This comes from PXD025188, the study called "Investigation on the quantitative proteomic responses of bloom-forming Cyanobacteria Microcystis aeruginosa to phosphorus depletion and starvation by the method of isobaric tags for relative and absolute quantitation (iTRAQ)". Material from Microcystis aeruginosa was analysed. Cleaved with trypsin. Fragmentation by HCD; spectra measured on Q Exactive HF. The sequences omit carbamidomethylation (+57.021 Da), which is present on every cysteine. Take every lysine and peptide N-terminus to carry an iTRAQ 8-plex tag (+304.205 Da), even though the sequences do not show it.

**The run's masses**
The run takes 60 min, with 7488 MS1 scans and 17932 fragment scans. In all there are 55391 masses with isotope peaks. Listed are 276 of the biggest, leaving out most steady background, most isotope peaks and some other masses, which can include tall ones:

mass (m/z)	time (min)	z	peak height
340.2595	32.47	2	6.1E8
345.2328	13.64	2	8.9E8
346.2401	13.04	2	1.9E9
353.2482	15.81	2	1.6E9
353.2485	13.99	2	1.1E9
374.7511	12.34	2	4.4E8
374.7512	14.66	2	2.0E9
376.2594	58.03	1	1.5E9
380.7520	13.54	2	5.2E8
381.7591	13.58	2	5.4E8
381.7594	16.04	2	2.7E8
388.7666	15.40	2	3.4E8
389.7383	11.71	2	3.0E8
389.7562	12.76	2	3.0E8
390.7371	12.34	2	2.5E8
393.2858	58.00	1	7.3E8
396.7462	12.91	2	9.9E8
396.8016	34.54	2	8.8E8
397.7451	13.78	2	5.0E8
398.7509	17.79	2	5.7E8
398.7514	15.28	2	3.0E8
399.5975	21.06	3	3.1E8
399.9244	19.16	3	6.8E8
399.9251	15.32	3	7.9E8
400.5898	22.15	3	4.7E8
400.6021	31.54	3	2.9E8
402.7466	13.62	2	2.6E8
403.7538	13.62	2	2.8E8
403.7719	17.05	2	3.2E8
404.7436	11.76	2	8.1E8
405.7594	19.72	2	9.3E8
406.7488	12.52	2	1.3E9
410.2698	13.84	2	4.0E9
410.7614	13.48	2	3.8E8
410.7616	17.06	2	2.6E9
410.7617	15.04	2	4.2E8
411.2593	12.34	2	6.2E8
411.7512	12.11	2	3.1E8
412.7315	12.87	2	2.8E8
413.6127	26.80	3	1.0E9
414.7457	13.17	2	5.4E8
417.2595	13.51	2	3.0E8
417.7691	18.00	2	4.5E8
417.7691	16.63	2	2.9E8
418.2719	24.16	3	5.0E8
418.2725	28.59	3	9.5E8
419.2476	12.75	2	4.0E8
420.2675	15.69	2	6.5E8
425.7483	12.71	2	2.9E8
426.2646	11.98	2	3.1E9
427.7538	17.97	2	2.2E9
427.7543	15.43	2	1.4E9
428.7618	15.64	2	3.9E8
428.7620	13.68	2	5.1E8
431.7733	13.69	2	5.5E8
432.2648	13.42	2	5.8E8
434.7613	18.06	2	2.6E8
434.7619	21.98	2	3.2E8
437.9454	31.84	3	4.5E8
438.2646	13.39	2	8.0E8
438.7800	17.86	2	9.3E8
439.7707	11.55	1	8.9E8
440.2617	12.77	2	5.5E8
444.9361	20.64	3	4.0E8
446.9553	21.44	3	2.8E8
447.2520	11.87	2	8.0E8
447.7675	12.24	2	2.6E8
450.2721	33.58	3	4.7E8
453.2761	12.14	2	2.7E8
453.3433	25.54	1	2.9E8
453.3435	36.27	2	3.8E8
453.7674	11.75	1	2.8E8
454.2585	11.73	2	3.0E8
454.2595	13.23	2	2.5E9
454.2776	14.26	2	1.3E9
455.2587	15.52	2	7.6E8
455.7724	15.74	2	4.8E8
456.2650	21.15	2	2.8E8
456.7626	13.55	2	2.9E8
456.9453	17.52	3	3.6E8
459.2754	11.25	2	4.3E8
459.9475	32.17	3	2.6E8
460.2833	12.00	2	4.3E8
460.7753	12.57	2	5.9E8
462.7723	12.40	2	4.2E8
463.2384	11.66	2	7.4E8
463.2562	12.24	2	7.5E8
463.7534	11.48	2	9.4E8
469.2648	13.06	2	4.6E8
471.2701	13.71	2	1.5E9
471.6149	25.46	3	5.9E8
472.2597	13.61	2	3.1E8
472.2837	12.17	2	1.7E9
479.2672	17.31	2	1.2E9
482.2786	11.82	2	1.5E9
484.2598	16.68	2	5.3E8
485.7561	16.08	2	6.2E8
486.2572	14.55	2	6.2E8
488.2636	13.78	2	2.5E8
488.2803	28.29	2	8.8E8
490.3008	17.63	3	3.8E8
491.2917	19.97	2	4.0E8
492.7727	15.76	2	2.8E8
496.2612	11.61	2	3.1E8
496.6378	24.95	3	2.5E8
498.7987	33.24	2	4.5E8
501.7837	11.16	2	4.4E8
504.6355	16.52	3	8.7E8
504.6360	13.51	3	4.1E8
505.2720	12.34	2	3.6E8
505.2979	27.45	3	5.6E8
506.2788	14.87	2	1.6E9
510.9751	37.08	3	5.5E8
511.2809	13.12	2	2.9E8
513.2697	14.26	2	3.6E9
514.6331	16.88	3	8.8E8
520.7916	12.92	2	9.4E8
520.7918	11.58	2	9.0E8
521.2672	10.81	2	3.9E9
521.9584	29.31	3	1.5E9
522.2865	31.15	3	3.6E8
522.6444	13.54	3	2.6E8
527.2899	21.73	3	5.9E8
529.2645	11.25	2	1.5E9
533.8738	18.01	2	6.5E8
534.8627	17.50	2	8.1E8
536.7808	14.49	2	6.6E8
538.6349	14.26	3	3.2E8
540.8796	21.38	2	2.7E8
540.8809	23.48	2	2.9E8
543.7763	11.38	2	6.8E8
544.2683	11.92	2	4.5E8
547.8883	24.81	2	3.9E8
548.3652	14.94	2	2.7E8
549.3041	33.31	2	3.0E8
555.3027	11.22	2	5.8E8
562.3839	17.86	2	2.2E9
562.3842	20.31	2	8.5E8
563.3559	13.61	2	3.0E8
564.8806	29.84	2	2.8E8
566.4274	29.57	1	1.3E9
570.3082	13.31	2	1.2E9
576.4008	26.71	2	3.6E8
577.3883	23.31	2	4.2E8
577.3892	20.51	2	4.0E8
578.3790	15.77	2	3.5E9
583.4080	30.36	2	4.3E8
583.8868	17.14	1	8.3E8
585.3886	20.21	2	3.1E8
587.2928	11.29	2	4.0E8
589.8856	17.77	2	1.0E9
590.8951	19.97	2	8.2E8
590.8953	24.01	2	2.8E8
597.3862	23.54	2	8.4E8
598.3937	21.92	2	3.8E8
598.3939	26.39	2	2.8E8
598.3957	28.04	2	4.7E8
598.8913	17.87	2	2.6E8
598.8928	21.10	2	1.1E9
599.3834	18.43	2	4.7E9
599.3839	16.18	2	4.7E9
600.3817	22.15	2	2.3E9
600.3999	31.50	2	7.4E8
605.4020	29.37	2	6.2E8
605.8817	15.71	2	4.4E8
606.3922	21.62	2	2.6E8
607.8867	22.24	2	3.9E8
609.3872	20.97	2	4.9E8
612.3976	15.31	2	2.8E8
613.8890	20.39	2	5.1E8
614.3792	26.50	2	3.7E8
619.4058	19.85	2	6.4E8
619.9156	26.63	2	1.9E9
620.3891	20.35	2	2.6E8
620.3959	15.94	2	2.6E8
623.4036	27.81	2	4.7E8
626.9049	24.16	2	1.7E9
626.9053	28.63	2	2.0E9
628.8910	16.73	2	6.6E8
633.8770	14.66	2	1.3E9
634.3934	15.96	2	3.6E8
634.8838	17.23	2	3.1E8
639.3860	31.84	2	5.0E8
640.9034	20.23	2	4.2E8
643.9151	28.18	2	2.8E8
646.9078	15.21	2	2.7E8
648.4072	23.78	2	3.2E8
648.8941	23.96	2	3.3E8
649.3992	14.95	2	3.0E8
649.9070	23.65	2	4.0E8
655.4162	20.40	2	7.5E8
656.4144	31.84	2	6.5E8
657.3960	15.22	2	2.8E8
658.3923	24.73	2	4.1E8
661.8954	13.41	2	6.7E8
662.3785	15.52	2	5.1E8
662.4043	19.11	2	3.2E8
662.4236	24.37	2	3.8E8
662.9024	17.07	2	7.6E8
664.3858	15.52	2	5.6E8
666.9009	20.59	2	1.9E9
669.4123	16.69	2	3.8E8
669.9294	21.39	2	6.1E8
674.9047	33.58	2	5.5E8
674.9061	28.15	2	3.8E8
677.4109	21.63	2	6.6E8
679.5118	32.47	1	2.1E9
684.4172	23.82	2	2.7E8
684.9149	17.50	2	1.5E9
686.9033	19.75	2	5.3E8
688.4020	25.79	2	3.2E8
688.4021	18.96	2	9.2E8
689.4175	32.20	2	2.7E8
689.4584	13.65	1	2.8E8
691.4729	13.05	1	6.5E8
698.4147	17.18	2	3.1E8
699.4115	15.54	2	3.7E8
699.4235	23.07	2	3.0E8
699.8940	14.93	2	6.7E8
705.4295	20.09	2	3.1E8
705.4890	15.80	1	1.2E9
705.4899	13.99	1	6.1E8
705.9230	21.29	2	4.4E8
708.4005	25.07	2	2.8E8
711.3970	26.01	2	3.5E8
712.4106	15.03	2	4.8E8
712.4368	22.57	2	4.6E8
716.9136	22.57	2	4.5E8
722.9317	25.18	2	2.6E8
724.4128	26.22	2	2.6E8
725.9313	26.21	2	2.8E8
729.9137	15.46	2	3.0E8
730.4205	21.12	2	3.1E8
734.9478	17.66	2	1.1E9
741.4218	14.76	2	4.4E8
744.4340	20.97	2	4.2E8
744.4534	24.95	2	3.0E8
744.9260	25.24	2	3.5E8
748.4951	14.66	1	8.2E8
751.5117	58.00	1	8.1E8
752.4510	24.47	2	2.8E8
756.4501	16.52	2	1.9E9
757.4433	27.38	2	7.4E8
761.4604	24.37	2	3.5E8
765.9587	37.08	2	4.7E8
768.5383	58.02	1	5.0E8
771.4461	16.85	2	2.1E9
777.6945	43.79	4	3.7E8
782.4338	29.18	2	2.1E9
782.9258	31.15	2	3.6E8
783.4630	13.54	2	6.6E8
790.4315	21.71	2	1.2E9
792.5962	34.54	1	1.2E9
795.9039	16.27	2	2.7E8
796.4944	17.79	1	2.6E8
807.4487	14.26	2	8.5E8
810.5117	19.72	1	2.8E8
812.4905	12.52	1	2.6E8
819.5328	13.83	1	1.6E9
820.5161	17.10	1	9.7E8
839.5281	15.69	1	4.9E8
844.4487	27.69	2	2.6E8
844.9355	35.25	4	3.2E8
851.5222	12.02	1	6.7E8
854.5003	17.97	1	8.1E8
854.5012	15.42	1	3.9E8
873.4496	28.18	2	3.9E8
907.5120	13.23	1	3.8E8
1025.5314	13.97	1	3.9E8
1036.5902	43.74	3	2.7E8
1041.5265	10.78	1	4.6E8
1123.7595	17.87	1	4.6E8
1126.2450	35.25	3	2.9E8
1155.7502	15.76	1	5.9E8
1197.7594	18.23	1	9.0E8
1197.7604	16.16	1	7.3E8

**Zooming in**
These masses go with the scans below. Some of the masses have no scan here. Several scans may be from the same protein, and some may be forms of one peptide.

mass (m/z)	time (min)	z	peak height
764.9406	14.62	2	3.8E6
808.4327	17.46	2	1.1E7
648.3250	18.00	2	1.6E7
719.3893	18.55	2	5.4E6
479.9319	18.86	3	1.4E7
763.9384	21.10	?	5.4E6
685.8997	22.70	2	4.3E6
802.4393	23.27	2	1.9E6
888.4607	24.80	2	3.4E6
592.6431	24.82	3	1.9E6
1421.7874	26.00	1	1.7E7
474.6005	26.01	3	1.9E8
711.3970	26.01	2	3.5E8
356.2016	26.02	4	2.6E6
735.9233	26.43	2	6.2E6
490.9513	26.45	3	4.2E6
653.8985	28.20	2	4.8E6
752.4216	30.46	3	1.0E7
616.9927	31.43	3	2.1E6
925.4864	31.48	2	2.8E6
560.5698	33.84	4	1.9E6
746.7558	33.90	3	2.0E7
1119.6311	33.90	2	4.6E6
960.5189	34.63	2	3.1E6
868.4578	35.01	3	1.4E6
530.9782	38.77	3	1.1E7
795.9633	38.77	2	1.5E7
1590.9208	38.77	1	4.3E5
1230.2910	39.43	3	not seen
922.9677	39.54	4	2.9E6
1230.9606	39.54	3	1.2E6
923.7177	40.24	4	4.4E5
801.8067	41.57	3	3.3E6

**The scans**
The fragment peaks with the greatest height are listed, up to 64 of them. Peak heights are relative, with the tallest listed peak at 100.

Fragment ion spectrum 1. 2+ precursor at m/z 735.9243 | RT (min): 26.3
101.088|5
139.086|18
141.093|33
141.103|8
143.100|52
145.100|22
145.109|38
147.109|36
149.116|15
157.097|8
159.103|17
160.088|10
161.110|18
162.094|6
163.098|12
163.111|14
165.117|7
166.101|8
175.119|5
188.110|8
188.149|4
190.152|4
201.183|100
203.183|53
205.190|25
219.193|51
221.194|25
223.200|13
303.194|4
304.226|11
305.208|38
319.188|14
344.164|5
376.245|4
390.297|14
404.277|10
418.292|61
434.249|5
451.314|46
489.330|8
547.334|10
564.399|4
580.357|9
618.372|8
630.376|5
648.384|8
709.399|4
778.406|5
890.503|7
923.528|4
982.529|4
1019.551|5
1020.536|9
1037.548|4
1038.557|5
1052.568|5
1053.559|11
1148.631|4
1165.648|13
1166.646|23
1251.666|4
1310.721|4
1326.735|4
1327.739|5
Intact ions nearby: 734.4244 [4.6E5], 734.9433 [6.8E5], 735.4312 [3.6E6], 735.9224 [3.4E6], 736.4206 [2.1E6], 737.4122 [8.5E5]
Candidate sequences:
- IAECLEK | good
From: GUN4-like domain-containing protein (MAE_13520, B0JTY6)
Peak labels:
m/z 305.208: tag ion
m/z 390.297: a1
m/z 418.292: b1
m/z 451.314: y1
m/z 489.330: b2
m/z 580.357: y2
m/z 618.372: b3
m/z 778.406: b4
m/z 982.529: y5
m/z 1020.536: b6
m/z 1053.559: y6

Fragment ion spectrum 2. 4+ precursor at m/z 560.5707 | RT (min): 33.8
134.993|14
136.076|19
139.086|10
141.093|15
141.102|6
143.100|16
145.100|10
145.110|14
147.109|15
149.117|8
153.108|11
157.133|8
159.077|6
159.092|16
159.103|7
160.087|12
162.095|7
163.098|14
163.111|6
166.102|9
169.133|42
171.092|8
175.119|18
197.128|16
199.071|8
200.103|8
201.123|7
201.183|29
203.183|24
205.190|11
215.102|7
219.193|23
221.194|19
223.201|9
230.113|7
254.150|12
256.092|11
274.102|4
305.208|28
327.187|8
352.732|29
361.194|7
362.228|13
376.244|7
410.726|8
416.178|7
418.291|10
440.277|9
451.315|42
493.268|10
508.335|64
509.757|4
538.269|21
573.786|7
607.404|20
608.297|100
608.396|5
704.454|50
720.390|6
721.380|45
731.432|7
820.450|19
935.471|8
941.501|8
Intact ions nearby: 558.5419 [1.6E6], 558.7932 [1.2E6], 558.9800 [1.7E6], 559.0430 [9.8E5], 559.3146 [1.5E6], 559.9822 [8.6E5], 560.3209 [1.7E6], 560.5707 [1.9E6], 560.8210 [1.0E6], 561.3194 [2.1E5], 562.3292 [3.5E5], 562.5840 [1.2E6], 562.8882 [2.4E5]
Candidate sequences:
- GMDIVDTGAAISVPVGK via the M+1 peak | firm
From: ATP synthase subunit beta (atpD, B0JFM7)
Peak labels:
m/z 200.103: internal GAA
m/z 230.113: internal TGA
m/z 254.150: internal PVG
m/z 256.092: internal DTG-H2O
m/z 274.102: internal DTG
m/z 305.208: tag ion
m/z 352.732: y4++
m/z 362.228: b1
m/z 451.315: y1
m/z 493.268: b2
m/z 508.335: y2
m/z 607.404: y3
m/z 608.297: b3
m/z 704.454: y4
m/z 721.380: b4
m/z 820.450: b5
m/z 935.471: b6

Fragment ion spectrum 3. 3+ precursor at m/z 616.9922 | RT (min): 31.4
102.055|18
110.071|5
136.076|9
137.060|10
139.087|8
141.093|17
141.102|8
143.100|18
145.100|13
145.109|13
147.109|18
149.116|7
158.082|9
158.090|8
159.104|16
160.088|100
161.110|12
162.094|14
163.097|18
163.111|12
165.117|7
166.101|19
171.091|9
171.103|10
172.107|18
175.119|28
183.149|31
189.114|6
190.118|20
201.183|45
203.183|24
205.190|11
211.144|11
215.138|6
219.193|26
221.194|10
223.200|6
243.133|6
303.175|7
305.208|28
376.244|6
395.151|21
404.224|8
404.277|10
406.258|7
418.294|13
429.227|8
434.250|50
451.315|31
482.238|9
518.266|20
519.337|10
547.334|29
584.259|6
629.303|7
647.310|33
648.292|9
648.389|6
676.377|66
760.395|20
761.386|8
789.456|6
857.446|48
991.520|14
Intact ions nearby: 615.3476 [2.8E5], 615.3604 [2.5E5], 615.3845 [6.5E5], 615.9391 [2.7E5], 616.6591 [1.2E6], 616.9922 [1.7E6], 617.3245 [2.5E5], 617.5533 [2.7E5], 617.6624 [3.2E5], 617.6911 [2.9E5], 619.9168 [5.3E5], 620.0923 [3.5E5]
Candidate sequences:
- EIELSDPLENTGAR via the M+1 peak | firm
From: Chaperonin GroEL (groEL2, B0JMZ9)
Peak labels:
m/z 102.055: E immonium
m/z 158.090: y1-NH3
m/z 175.119: y1
m/z 303.175: y3
m/z 404.224: y4
m/z 406.258: a1
m/z 429.227: y8++
m/z 434.250: b1
m/z 518.266: y5
m/z 519.337: a2
m/z 547.334: b2
m/z 629.303: y6-H2O
m/z 647.310: y6
m/z 648.389: a3
m/z 676.377: b3
m/z 760.395: y7
m/z 789.456: b4
m/z 857.446: y8
m/z 991.520: b6

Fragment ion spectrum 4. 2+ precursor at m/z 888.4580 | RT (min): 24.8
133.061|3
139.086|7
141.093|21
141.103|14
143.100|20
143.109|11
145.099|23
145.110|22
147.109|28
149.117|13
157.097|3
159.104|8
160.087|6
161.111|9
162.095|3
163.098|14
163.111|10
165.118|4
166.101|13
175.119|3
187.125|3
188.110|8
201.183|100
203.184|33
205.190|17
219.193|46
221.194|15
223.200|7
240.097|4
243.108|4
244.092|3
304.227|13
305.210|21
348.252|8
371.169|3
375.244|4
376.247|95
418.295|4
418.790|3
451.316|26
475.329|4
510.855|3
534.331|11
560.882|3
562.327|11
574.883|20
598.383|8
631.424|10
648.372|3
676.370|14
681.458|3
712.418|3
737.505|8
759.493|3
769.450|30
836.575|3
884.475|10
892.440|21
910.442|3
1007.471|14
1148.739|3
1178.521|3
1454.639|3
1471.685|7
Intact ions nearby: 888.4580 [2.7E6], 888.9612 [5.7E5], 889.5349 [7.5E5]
Candidate sequences:
- AWNTDN(deam)GNFK | firm
From: Adenylosuccinate lyase (purB, B0JKP2)
Peak labels:
m/z 305.210: tag ion
m/z 348.252: a1
m/z 376.247: b1
m/z 451.316: y1
m/z 534.331: a2
m/z 562.327: b2
m/z 598.383: y2
m/z 648.372: a3
m/z 676.370: b3
m/z 712.418: y3
m/z 769.450: y4
m/z 884.475: y5
m/z 892.440: b5
m/z 1007.471: b6
m/z 1178.521: b8

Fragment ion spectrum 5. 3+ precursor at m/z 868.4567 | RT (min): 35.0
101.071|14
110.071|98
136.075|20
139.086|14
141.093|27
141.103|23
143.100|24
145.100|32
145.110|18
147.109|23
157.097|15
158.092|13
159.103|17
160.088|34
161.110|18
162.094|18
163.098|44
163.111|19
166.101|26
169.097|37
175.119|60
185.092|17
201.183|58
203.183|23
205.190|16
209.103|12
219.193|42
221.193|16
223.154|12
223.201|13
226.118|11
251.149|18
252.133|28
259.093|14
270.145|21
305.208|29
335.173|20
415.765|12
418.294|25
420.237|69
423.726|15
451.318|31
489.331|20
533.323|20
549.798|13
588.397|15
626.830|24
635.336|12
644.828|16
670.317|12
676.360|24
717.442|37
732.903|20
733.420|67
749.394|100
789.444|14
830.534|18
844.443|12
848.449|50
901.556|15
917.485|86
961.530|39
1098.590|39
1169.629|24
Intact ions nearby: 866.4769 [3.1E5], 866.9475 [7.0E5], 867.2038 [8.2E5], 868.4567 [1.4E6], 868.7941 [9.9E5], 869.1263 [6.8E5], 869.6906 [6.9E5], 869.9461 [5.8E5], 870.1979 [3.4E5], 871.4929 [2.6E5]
Candidate sequences:
- DLTDPAPATTFAHLDGTTVLSR | good
From: ATP synthase subunit beta (atpD, B0JFM7)
Peak labels:
m/z 110.071: H immonium
m/z 158.092: y1-NH3
m/z 175.119: y1
m/z 252.133: internal PAT-H2O
m/z 270.145: internal PAT
m/z 420.237: b1
m/z 533.323: b2
m/z 549.798: y10++
m/z 733.420: y7
m/z 749.394: b4
m/z 848.449: y8
m/z 917.485: b6
m/z 961.530: y9
m/z 1098.590: y10
m/z 1169.629: y11

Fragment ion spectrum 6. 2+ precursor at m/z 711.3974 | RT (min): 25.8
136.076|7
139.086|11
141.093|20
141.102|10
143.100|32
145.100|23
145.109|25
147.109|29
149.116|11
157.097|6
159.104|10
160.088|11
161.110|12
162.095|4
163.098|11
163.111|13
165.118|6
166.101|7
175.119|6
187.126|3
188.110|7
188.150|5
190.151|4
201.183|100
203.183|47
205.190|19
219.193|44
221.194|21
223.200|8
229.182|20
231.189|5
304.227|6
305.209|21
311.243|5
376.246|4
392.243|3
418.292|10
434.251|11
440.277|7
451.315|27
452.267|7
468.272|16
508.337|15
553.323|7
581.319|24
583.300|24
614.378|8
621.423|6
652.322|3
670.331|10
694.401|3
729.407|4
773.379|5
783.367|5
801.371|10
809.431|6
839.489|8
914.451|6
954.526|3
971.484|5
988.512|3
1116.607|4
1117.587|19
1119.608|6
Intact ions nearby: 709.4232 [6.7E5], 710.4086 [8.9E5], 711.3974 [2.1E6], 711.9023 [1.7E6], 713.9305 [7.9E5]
Candidate sequences:
- YDSMLGK | firm
From: Glyceraldehyde-3-phosphate dehydrogenase (MAE_25030, B0JHH3)
Peak labels:
m/z 136.076: Y immonium
m/z 305.209: tag ion
m/z 440.277: a1
m/z 451.315: y1
m/z 468.272: b1
m/z 508.337: y2
m/z 583.300: b2
m/z 621.423: y3
m/z 652.322: b3-H2O
m/z 670.331: b3
m/z 773.379: a4
m/z 783.367: b4-H2O
m/z 801.371: b4
m/z 839.489: y5
m/z 914.451: b5
m/z 954.526: y6
m/z 971.484: b6

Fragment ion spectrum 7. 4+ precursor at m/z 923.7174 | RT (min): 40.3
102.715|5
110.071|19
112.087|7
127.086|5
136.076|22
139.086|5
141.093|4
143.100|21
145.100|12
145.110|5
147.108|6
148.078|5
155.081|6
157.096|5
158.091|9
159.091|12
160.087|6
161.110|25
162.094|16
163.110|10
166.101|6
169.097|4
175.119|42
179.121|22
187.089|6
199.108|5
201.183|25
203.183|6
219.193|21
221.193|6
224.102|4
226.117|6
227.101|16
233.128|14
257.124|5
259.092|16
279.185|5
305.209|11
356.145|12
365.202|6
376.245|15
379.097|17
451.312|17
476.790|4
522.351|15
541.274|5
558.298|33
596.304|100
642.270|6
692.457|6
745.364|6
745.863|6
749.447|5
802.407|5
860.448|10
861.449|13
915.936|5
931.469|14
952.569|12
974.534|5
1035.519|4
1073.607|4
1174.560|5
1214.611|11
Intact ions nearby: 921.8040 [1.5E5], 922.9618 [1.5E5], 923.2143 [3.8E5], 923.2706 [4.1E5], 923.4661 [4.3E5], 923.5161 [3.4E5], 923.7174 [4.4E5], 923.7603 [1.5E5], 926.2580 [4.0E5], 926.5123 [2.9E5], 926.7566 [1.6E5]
Candidate sequences:
- FTPVPFHEDDLWSGYPEETNAPYGIAK via the M+3 peak | tentative
From: GDP-L-fucose synthase (fcl, B0JKM3), if the peptide is right
Peak labels:
m/z 110.071: H immonium
m/z 136.076: Y immonium
m/z 159.091: W immonium
m/z 305.209: tag ion
m/z 451.312: y1
m/z 476.790: y6++
m/z 522.351: y2
m/z 692.457: y4
m/z 745.364: b10++
m/z 745.863: b10++ M+1
m/z 749.447: b4
m/z 952.569: y6

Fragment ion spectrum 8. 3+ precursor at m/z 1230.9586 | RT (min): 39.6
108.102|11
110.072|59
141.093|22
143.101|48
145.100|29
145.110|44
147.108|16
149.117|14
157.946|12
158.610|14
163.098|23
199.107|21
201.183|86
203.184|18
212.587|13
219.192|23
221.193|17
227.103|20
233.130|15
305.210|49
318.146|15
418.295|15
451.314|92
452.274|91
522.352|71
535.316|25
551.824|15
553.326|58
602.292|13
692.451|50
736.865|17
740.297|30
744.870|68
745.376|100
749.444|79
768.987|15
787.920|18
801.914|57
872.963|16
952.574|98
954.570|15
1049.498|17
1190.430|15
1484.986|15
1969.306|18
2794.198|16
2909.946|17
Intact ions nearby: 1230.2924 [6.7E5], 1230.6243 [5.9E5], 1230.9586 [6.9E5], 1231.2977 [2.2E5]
Candidate sequences:
- FTPVPFHEDDLWSGYPEETNAPYGIAK via the M+2 peak | good
From: GDP-L-fucose synthase (fcl, B0JKM3)
Peak labels:
m/z 110.072: H immonium
m/z 199.107: internal TP
m/z 227.103: internal PE
m/z 305.210: tag ion
m/z 451.314: y1
m/z 452.274: b1
m/z 522.352: y2
m/z 535.316: b2-H2O
m/z 553.326: b2
m/z 692.451: y4
m/z 745.376: b10++
m/z 749.444: b4
m/z 801.914: b11++
m/z 952.574: y6

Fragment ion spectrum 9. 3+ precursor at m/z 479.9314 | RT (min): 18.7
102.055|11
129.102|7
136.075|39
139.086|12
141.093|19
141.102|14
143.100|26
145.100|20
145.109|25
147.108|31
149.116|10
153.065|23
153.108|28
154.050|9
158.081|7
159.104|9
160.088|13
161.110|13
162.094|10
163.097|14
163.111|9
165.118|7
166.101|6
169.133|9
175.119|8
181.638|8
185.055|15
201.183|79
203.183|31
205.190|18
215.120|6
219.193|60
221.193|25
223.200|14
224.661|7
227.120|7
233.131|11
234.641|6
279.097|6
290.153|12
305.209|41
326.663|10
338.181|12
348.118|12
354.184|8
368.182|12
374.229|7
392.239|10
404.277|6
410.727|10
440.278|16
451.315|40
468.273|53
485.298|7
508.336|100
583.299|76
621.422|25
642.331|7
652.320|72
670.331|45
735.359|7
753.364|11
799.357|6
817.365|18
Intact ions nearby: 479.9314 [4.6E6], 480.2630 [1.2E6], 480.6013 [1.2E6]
Relative to scan 6, the neutral mass is about 15.99 Da heavier. Shared peaks include scan 6's b1, b2, b3, y1, y2 and y3. Moved by the same mass: that scan's b4 to 817.365.
Candidate sequences:
- YDSM(ox)LGK | firm
From: Glyceraldehyde-3-phosphate dehydrogenase (MAE_25030, B0JHH3)
Peak labels:
m/z 136.075: Y immonium
m/z 305.209: tag ion
m/z 440.278: a1
m/z 451.315: y1
m/z 468.273: b1
m/z 508.336: y2
m/z 583.299: b2
m/z 621.422: y3
m/z 642.331: a3
m/z 652.320: b3-H2O
m/z 670.331: b3
m/z 753.364: b4-CH4SO
m/z 799.357: b4-H2O
m/z 817.365: b4

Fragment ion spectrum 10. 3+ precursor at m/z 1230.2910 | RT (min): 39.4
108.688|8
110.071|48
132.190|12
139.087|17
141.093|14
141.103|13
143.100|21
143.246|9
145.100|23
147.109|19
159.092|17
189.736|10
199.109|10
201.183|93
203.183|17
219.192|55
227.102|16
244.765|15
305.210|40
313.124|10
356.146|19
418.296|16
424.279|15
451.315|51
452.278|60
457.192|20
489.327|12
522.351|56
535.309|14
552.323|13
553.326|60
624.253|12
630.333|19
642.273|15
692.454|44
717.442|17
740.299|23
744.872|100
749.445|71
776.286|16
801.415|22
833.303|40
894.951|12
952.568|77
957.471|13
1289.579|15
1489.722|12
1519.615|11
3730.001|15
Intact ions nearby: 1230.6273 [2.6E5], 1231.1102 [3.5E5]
Candidate sequences:
- FTPVPFHEDDLWSGYPEETNAPYGIAK | good
From: GDP-L-fucose synthase (fcl, B0JKM3)
Peak labels:
m/z 110.071: H immonium
m/z 159.092: W immonium
m/z 227.102: internal PE
m/z 305.210: tag ion
m/z 424.279: a1
m/z 451.315: y1
m/z 452.278: b1
m/z 457.192: internal PEET
m/z 522.351: y2
m/z 535.309: b2-H2O
m/z 553.326: b2
m/z 630.333: b8++
m/z 642.273: internal PEETNA
m/z 692.454: y4
m/z 749.445: b4
m/z 894.951: b12++
m/z 952.568: y6
m/z 1489.722: b10

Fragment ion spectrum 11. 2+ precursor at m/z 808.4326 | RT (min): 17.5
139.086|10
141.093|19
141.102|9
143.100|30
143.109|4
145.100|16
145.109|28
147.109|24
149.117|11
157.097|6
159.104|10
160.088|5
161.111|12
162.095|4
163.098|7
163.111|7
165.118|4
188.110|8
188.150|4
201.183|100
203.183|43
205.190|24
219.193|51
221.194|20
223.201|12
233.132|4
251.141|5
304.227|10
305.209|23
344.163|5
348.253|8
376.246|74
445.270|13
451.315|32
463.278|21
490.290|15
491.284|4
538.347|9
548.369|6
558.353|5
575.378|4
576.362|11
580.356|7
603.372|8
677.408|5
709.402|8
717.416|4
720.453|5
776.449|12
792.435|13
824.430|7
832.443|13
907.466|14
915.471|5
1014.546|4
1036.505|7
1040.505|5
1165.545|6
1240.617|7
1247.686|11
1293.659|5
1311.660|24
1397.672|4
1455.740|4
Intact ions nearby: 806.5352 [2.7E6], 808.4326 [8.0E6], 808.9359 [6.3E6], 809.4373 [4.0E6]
Candidate sequences:
- ASLTN(deam)DEEK | firm
From: Chaperonin GroEL (groEL2, B0JMZ9)
Peak labels:
m/z 305.209: tag ion
m/z 348.253: a1
m/z 376.246: b1
m/z 445.270: b2-H2O
m/z 451.315: y1
m/z 463.278: b2
m/z 548.369: a3
m/z 558.353: b3-H2O
m/z 576.362: b3
m/z 580.356: y2
m/z 677.408: b4
m/z 709.402: y3
m/z 792.435: b5
m/z 824.430: y4
m/z 907.466: b6
m/z 1036.505: b7
m/z 1040.505: y6
m/z 1165.545: b8
m/z 1240.617: y8

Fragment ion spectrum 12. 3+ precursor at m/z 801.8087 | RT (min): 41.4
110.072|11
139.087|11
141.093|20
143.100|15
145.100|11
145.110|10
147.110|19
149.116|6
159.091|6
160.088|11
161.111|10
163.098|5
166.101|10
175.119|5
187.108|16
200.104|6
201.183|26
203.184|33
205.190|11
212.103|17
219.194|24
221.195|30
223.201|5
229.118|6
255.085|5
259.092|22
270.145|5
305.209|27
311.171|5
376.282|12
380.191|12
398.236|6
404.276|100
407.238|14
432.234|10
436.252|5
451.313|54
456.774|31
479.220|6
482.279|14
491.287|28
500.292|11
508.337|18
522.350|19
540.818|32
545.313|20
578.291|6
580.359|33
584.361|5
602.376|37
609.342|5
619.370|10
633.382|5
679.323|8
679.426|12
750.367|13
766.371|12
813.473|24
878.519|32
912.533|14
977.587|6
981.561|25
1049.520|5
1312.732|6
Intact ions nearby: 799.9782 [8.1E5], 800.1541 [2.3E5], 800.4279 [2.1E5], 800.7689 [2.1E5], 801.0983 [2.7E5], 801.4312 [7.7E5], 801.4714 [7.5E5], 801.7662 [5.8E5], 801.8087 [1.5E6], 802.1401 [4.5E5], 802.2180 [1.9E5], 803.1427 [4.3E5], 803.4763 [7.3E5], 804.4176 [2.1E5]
Candidate sequences:
- VPTPNVSVVDLVAQVEK via the M+1 peak | firm
From: Glyceraldehyde-3-phosphate dehydrogenase (MAE_25030, B0JHH3)
Peak labels:
m/z 305.209: tag ion
m/z 311.171: internal PNV
m/z 376.282: a1
m/z 398.236: internal VAQV
m/z 404.276: b1
m/z 451.313: y1
m/z 580.359: y2
m/z 584.361: b3-H2O
m/z 602.376: b3
m/z 679.426: y3
m/z 813.473: b5
m/z 878.519: y5
m/z 912.533: b6
m/z 977.587: y6
m/z 981.561: b7-H2O
m/z 1312.732: b10

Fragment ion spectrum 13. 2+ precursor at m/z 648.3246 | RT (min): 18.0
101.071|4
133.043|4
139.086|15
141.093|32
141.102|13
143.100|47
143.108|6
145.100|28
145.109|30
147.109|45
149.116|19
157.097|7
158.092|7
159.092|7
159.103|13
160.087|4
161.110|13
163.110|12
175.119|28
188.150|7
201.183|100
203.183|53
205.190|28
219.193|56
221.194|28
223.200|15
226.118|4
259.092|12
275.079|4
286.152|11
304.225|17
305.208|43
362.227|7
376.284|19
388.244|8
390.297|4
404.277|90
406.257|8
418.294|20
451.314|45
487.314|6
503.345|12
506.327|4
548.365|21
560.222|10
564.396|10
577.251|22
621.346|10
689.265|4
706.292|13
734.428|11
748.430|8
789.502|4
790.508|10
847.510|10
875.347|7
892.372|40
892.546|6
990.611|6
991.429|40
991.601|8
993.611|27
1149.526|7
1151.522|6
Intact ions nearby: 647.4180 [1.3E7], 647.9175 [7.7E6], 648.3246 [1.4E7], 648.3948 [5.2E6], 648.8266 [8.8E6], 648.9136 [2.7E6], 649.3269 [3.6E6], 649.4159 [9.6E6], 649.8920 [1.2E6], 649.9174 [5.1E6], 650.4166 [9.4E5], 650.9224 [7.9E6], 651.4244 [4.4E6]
Candidate sequences:
- VWENCQR | fair
From: GDP-L-fucose synthase (fcl, B0JKM3), if the peptide is right
Peak labels:
m/z 101.071: Q immonium
m/z 133.043: C(cam) immonium
m/z 158.092: y1-NH3
m/z 159.092: W immonium
m/z 175.119: y1
m/z 286.152: y2-NH3
m/z 376.284: a1
m/z 404.277: b1
m/z 560.222: y4-NH3
m/z 577.251: y4
m/z 689.265: y5-NH3
m/z 706.292: y5
m/z 875.347: y6-NH3
m/z 892.372: y6

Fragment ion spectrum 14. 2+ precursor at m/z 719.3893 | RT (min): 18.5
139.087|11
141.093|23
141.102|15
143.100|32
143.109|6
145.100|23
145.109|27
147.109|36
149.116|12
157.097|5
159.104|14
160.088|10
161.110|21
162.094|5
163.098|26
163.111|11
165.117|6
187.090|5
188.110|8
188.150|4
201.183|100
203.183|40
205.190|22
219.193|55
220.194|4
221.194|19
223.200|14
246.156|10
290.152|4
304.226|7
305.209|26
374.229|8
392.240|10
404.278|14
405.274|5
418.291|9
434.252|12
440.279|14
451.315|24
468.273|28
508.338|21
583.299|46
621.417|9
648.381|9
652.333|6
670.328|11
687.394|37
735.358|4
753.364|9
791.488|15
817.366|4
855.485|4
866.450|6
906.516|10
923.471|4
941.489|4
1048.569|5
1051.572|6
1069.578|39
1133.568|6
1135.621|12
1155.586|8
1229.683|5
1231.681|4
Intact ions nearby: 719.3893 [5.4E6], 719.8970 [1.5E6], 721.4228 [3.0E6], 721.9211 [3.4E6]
Same neutral mass as scan 9, in a different charge state and at about the same time. The peaks in common include that scan's b1, b2, b3, b4, y1, y2 and y3.
Candidate sequences:
- YDSM(ox)LGK | good
From: Glyceraldehyde-3-phosphate dehydrogenase (MAE_25030, B0JHH3)
Peak labels:
m/z 305.209: tag ion
m/z 440.279: a1
m/z 451.315: y1
m/z 468.273: b1
m/z 508.338: y2
m/z 583.299: b2
m/z 621.417: y3
m/z 670.328: b3
m/z 687.394: precursor-CH4SO++
m/z 753.364: b4-CH4SO
m/z 791.488: y5-CH4SO
m/z 817.366: b4
m/z 855.485: y5
m/z 866.450: b5-CH4SO
m/z 906.516: y6-CH4SO
m/z 923.471: b6-CH4SO

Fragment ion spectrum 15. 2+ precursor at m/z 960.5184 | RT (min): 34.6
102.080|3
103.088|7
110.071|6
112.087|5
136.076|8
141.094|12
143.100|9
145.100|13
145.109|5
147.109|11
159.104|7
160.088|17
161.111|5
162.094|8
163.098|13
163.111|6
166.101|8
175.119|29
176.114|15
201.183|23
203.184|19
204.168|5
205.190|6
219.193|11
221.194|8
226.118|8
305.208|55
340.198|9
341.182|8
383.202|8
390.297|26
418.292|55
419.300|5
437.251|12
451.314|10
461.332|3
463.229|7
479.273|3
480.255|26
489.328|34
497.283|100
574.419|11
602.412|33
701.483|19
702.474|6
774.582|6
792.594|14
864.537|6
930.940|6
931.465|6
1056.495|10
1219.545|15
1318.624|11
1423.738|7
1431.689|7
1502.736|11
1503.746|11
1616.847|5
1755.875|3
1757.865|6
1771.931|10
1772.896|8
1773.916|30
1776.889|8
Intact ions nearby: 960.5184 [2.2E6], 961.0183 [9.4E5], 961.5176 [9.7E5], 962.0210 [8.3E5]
Candidate sequences:
- IALVYGQMNEPPGAR | firm
From: ATP synthase subunit beta (atpD, B0JFM7)
Peak labels:
m/z 112.087: R-NH3 immonium
m/z 136.076: Y immonium
m/z 175.119: y1
m/z 226.118: internal PGA
m/z 383.202: y4-NH3
m/z 390.297: a1
m/z 418.292: b1
m/z 461.332: a2
m/z 480.255: y5-NH3
m/z 489.328: b2
m/z 497.283: y5
m/z 574.419: a3
m/z 602.412: b3
m/z 701.483: b4
m/z 864.537: b5
m/z 1056.495: y10
m/z 1219.545: y11
m/z 1318.624: y12
m/z 1423.738: b10
m/z 1431.689: y13
m/z 1502.736: y14
m/z 1503.746: b11-NH3

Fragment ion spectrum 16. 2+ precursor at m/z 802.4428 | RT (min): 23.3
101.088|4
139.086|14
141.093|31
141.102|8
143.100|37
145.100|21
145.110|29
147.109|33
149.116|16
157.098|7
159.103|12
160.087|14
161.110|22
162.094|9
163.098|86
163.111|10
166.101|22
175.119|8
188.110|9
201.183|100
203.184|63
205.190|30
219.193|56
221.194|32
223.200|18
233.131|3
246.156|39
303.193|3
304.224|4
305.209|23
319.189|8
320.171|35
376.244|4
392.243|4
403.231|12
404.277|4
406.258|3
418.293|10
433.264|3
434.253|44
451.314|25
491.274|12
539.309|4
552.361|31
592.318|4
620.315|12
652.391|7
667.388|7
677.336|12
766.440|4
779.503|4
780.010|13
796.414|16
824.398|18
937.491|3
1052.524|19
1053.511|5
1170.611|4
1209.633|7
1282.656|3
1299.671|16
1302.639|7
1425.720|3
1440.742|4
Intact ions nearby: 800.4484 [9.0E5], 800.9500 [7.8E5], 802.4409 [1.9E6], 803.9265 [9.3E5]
Candidate sequences:
- EGEGFIDTK | firm
From: GUN4-like domain-containing protein (MAE_13520, B0JTY6)
Peak labels:
m/z 305.209: tag ion
m/z 406.258: a1
m/z 434.253: b1
m/z 451.314: y1
m/z 491.274: b2
m/z 552.361: y2
m/z 592.318: a3
m/z 620.315: b3
m/z 667.388: y3
m/z 677.336: b4
m/z 824.398: b5
m/z 937.491: b6

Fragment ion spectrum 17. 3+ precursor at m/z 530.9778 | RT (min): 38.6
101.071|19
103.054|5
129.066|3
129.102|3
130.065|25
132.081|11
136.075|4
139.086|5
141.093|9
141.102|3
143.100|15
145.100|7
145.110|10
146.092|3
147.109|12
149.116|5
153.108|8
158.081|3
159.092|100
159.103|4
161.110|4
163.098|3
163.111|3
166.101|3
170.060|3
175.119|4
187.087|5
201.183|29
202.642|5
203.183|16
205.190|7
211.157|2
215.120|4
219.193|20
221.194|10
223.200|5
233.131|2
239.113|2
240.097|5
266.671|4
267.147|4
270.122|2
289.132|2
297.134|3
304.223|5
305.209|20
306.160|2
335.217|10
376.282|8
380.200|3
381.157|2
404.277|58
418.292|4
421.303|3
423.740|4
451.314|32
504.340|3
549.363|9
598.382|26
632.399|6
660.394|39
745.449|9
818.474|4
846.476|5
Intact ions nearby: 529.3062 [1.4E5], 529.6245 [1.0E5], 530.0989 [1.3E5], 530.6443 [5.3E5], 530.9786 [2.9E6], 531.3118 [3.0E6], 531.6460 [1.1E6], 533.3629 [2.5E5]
Candidate sequences:
- VQQWFFK | good
From: Uncharacterized protein (MAE_04710, B0JNC9)
Peak labels:
m/z 101.071: Q immonium
m/z 159.092: W immonium
m/z 305.209: tag ion
m/z 376.282: a1
m/z 404.277: b1
m/z 451.314: y1
m/z 504.340: a2
m/z 598.382: y2
m/z 632.399: a3
m/z 660.394: b3
m/z 745.449: y3
m/z 818.474: a4
m/z 846.476: b4

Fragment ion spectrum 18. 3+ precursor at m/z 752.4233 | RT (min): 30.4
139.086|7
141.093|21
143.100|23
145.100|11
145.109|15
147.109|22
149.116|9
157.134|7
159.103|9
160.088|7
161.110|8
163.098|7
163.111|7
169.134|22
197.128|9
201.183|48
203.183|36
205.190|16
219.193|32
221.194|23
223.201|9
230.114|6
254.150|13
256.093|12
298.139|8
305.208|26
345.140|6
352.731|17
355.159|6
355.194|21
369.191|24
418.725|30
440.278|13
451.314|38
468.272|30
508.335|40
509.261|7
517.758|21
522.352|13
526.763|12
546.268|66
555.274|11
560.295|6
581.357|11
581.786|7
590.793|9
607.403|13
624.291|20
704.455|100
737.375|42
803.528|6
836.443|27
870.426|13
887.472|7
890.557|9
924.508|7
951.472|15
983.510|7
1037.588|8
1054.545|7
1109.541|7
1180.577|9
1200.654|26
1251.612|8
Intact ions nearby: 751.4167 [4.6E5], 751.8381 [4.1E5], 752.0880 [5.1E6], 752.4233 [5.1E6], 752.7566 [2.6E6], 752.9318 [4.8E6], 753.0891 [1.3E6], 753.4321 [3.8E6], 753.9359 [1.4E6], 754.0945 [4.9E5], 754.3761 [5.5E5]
Candidate sequences:
- GM(ox)DIVDTGAAISVPVGK via the M+1 peak | firm
From: ATP synthase subunit beta (atpD, B0JFM7)
Peak labels:
m/z 230.114: internal TGA
m/z 254.150: internal PVG
m/z 305.208: tag ion
m/z 345.140: internal DTGA
m/z 352.731: y4++
m/z 451.314: y1
m/z 508.335: y2
m/z 509.261: b2
m/z 560.295: b3-CH4SO
m/z 607.403: y3
m/z 624.291: b3
m/z 704.455: y4
m/z 737.375: b4
m/z 803.528: y5
m/z 836.443: b5
m/z 887.472: b6-CH4SO
m/z 890.557: y6
m/z 951.472: b6
m/z 1109.541: b8
m/z 1180.577: b9
m/z 1251.612: b10

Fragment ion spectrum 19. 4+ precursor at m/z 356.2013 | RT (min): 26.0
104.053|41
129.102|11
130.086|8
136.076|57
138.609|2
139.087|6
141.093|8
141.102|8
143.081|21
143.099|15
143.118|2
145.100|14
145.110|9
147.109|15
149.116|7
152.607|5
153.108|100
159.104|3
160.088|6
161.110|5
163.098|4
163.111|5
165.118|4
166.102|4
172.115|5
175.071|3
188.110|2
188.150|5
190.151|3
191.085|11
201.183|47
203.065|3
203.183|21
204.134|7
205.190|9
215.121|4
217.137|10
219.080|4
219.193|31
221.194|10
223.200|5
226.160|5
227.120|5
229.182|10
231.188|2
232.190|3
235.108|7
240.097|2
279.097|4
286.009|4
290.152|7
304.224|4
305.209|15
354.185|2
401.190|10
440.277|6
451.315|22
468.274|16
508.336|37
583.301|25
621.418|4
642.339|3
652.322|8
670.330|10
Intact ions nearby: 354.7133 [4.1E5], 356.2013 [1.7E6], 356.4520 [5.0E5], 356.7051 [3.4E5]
The same neutral mass as scan 6, at another charge and at about the same time. Shared peaks include scan 6's b1, b2, b3, y1, y2 and y3.
Candidate sequences:
- YDSMLGK | firm
From: Glyceraldehyde-3-phosphate dehydrogenase (MAE_25030, B0JHH3)
Peak labels:
m/z 104.053: M immonium
m/z 136.076: Y immonium
m/z 226.160: y1++
m/z 305.209: tag ion
m/z 440.277: a1
m/z 451.315: y1
m/z 468.274: b1
m/z 508.336: y2
m/z 583.301: b2
m/z 621.418: y3
m/z 642.339: a3
m/z 652.322: b3-H2O
m/z 670.330: b3

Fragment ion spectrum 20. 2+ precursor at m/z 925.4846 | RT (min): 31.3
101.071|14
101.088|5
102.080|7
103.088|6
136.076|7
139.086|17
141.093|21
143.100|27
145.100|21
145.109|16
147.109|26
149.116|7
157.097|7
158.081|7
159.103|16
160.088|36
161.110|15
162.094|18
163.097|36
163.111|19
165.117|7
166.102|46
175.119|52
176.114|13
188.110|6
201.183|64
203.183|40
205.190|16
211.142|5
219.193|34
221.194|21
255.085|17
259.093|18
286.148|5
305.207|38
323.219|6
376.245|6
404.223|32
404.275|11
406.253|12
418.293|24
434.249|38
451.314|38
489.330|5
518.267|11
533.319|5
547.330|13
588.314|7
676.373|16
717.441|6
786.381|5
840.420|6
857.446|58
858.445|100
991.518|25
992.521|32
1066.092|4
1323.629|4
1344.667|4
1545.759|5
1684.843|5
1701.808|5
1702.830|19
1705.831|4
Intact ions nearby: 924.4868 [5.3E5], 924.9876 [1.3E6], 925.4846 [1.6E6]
Candidate sequences:
- EIELSDPLENTGAR via the M+2 peak | firm
From: Chaperonin GroEL (groEL2, B0JMZ9)
Peak labels:
m/z 175.119: y1
m/z 286.148: y3-NH3
m/z 404.223: y4
m/z 406.253: a1
m/z 434.249: b1
m/z 518.267: y5
m/z 547.330: b2
m/z 676.373: b3
m/z 840.420: y8-NH3
m/z 857.446: y8
m/z 858.445: y8 M+1
m/z 991.518: b6
m/z 992.521: b6 M+1
m/z 1545.759: b11

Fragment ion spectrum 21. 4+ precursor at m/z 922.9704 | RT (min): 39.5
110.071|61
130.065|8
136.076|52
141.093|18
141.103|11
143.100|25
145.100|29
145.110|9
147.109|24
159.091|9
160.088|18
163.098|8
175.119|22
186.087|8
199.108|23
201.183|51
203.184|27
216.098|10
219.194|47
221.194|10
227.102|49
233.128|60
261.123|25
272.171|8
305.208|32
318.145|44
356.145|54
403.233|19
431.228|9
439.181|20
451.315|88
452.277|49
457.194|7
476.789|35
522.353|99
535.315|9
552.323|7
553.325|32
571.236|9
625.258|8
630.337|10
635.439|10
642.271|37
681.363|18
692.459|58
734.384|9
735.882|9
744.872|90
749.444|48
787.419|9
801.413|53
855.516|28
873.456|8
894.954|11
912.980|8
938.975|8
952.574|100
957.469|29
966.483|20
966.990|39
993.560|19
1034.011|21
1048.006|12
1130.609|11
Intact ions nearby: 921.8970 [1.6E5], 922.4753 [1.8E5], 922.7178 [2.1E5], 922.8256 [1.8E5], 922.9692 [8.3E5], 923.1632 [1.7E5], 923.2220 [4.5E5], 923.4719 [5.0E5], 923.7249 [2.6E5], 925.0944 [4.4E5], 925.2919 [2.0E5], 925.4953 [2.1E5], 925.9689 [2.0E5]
The same neutral mass as scan 10, at another charge and at about the same time. Recurring here: scan 10's b2, b4, b8++, b12++, y1, y2, y4 and y6.
Candidate sequences:
- FTPVPFHEDDLWSGYPEETNAPYGIAK | good
From: GDP-L-fucose synthase (fcl, B0JKM3)
Peak labels:
m/z 110.071: H immonium
m/z 136.076: Y immonium
m/z 159.091: W immonium
m/z 186.087: internal NA
m/z 199.108: internal TP
m/z 216.098: internal TN
m/z 227.102: internal PE
m/z 233.128: internal YP-CO
m/z 261.123: internal YP
m/z 305.208: tag ion
m/z 318.145: internal GYP
m/z 356.145: internal PEE
m/z 431.228: internal PYGI
m/z 451.315: y1
m/z 452.277: b1
m/z 476.789: y6++
m/z 522.353: y2
m/z 535.315: b2-H2O
m/z 553.325: b2
m/z 571.236: internal PEETN
m/z 630.337: b8++
m/z 635.439: y3
m/z 642.271: internal PEETNA
m/z 692.459: y4
m/z 749.444: b4
m/z 855.516: y5
m/z 894.954: b12++
m/z 952.574: y6
m/z 993.560: b6
m/z 1130.609: b7

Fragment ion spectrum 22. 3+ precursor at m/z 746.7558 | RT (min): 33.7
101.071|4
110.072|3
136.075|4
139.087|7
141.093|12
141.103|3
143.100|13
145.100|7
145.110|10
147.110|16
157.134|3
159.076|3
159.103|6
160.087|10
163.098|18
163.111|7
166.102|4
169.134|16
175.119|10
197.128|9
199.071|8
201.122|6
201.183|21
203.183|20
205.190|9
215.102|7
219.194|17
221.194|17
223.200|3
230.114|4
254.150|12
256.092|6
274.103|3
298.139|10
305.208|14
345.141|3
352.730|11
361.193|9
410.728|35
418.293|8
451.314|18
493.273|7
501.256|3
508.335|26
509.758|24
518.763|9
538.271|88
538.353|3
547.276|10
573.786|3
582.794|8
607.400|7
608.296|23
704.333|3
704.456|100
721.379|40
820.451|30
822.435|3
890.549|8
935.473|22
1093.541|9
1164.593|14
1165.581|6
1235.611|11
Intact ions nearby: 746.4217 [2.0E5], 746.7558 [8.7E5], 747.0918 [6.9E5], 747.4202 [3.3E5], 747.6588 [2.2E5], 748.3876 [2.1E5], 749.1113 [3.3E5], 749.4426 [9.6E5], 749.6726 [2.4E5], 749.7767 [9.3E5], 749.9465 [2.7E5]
Candidate sequences:
- GMDIVDTGAAISVPVGK | firm
From: ATP synthase subunit beta (atpD, B0JFM7)
Peak labels:
m/z 230.114: internal TGA
m/z 256.092: internal DTG-H2O
m/z 274.103: internal DTG
m/z 305.208: tag ion
m/z 345.141: internal DTGA
m/z 352.730: y4++
m/z 451.314: y1
m/z 493.273: b2
m/z 508.335: y2
m/z 607.400: y3
m/z 608.296: b3
m/z 704.456: y4
m/z 721.379: b4
m/z 820.451: b5
m/z 890.549: y6
m/z 935.473: b6
m/z 1093.541: b8
m/z 1235.611: b10

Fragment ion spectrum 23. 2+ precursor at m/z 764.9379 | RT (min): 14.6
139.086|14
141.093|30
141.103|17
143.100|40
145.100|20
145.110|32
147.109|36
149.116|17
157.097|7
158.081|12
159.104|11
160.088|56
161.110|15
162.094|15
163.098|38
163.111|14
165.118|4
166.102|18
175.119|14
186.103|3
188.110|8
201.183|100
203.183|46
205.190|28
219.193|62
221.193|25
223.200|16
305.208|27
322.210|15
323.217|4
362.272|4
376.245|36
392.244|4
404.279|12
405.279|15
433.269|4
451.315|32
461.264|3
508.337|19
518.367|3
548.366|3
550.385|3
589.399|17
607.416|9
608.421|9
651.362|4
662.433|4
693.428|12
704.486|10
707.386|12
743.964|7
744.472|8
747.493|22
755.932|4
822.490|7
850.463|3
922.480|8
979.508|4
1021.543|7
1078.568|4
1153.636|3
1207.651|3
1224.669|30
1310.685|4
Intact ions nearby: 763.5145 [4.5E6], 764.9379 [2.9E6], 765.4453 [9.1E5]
Candidate sequences:
- ATTETNVGK | tentative
From: ATP synthase subunit beta (atpD, B0JFM7), if the peptide is right
Peak labels:
m/z 376.245: b1
m/z 451.315: y1
m/z 508.337: y2
m/z 589.399: y3-H2O
m/z 607.416: y3
m/z 707.386: b4
m/z 755.932: precursor-H2O++
m/z 822.490: y5
m/z 922.480: b6
m/z 1021.543: b7
m/z 1078.568: b8
m/z 1153.636: y8

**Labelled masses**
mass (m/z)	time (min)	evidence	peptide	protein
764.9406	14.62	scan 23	ATTETNVGK (uncertain)	atpD, if the peptide is right
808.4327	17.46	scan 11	ASLTN(deam)DEEK	groEL2
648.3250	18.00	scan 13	VWENCQR (uncertain)	fcl, if the peptide is right
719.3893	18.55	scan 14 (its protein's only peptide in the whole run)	YDSM(ox)LGK	Glyceraldehyde-3-phosphate dehydrogenase (B0JHH3) (rests on one peptide)
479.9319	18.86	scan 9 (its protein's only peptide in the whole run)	YDSM(ox)LGK	Glyceraldehyde-3-phosphate dehydrogenase (B0JHH3) (rests on one peptide)
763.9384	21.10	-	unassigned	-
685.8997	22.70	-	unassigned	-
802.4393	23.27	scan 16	EGEGFIDTK	GUN4-like domain-containing protein (B0JTY6)
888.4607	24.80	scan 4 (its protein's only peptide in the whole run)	AWNTDN(deam)GNFK	purB (rests on one peptide)
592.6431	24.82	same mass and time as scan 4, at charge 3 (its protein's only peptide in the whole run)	AWNTDN(deam)GNFK	purB (rests on one peptide)
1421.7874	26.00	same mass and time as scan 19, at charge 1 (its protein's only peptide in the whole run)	YDSMLGK	Glyceraldehyde-3-phosphate dehydrogenase (B0JHH3) (rests on one peptide)
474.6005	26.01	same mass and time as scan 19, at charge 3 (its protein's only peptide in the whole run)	YDSMLGK	Glyceraldehyde-3-phosphate dehydrogenase (B0JHH3) (rests on one peptide)
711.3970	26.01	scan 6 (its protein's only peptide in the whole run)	YDSMLGK	Glyceraldehyde-3-phosphate dehydrogenase (B0JHH3) (rests on one peptide)
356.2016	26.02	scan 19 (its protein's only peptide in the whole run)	YDSMLGK	Glyceraldehyde-3-phosphate dehydrogenase (B0JHH3) (rests on one peptide)
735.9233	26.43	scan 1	IAECLEK	GUN4-like domain-containing protein (B0JTY6)
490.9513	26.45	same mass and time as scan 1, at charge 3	IAECLEK	GUN4-like domain-containing protein (B0JTY6)
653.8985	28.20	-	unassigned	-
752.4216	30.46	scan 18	GM(ox)DIVDTGAAISVPVGK via the M+1 peak	atpD
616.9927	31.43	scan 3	EIELSDPLENTGAR via the M+1 peak	groEL2
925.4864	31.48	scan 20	EIELSDPLENTGAR via the M+2 peak	groEL2
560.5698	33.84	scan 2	GMDIVDTGAAISVPVGK via the M+1 peak	atpD
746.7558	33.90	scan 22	GMDIVDTGAAISVPVGK	atpD
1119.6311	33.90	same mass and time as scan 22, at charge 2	GMDIVDTGAAISVPVGK	atpD
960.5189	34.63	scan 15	IALVYGQMNEPPGAR	atpD
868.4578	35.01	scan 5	DLTDPAPATTFAHLDGTTVLSR	atpD
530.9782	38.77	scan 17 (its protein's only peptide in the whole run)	VQQWFFK	Uncharacterized protein (B0JNC9) (rests on one peptide)
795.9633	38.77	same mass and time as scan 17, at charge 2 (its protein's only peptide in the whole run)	VQQWFFK	Uncharacterized protein (B0JNC9) (rests on one peptide)
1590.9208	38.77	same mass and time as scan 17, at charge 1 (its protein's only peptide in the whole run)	VQQWFFK	Uncharacterized protein (B0JNC9) (rests on one peptide)
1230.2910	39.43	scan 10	FTPVPFHEDDLWSGYPEETNAPYGIAK	fcl
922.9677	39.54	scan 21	FTPVPFHEDDLWSGYPEETNAPYGIAK	fcl
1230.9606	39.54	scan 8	FTPVPFHEDDLWSGYPEETNAPYGIAK via the M+2 peak	fcl
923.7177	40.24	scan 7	FTPVPFHEDDLWSGYPEETNAPYGIAK via the M+3 peak (uncertain)	fcl, if the peptide is right
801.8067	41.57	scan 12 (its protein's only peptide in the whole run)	VPTPNVSVVDLVAQVEK via the M+1 peak	Glyceraldehyde-3-phosphate dehydrogenase (B0JHH3) (rests on one peptide)

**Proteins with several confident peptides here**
- Scans 1 and 16: 2 peptides of GUN4-like domain-containing protein (MAE_13520, B0JTY6). These scans cover residues 83-91 and 186-192 of its 198 residues.
- Scans 2, 5, 15, 18 and 22: 3 peptides of ATP synthase subunit beta (atpD, B0JFM7). These scans cover residues 77-93, 221-235 and 322-343 of its 482 residues. Scan 23 may belong here too.
- Scans 3, 11 and 20: 2 peptides of Chaperonin GroEL (groEL2, B0JMZ9). These scans cover residues 58-71 and 431-439 of its 557 residues.
- Scans 6, 9, 12, 14 and 19: 2 peptides of Glyceraldehyde-3-phosphate dehydrogenase (MAE_25030, B0JHH3). These scans cover residues 48-54 and 236-252 of its 338 residues.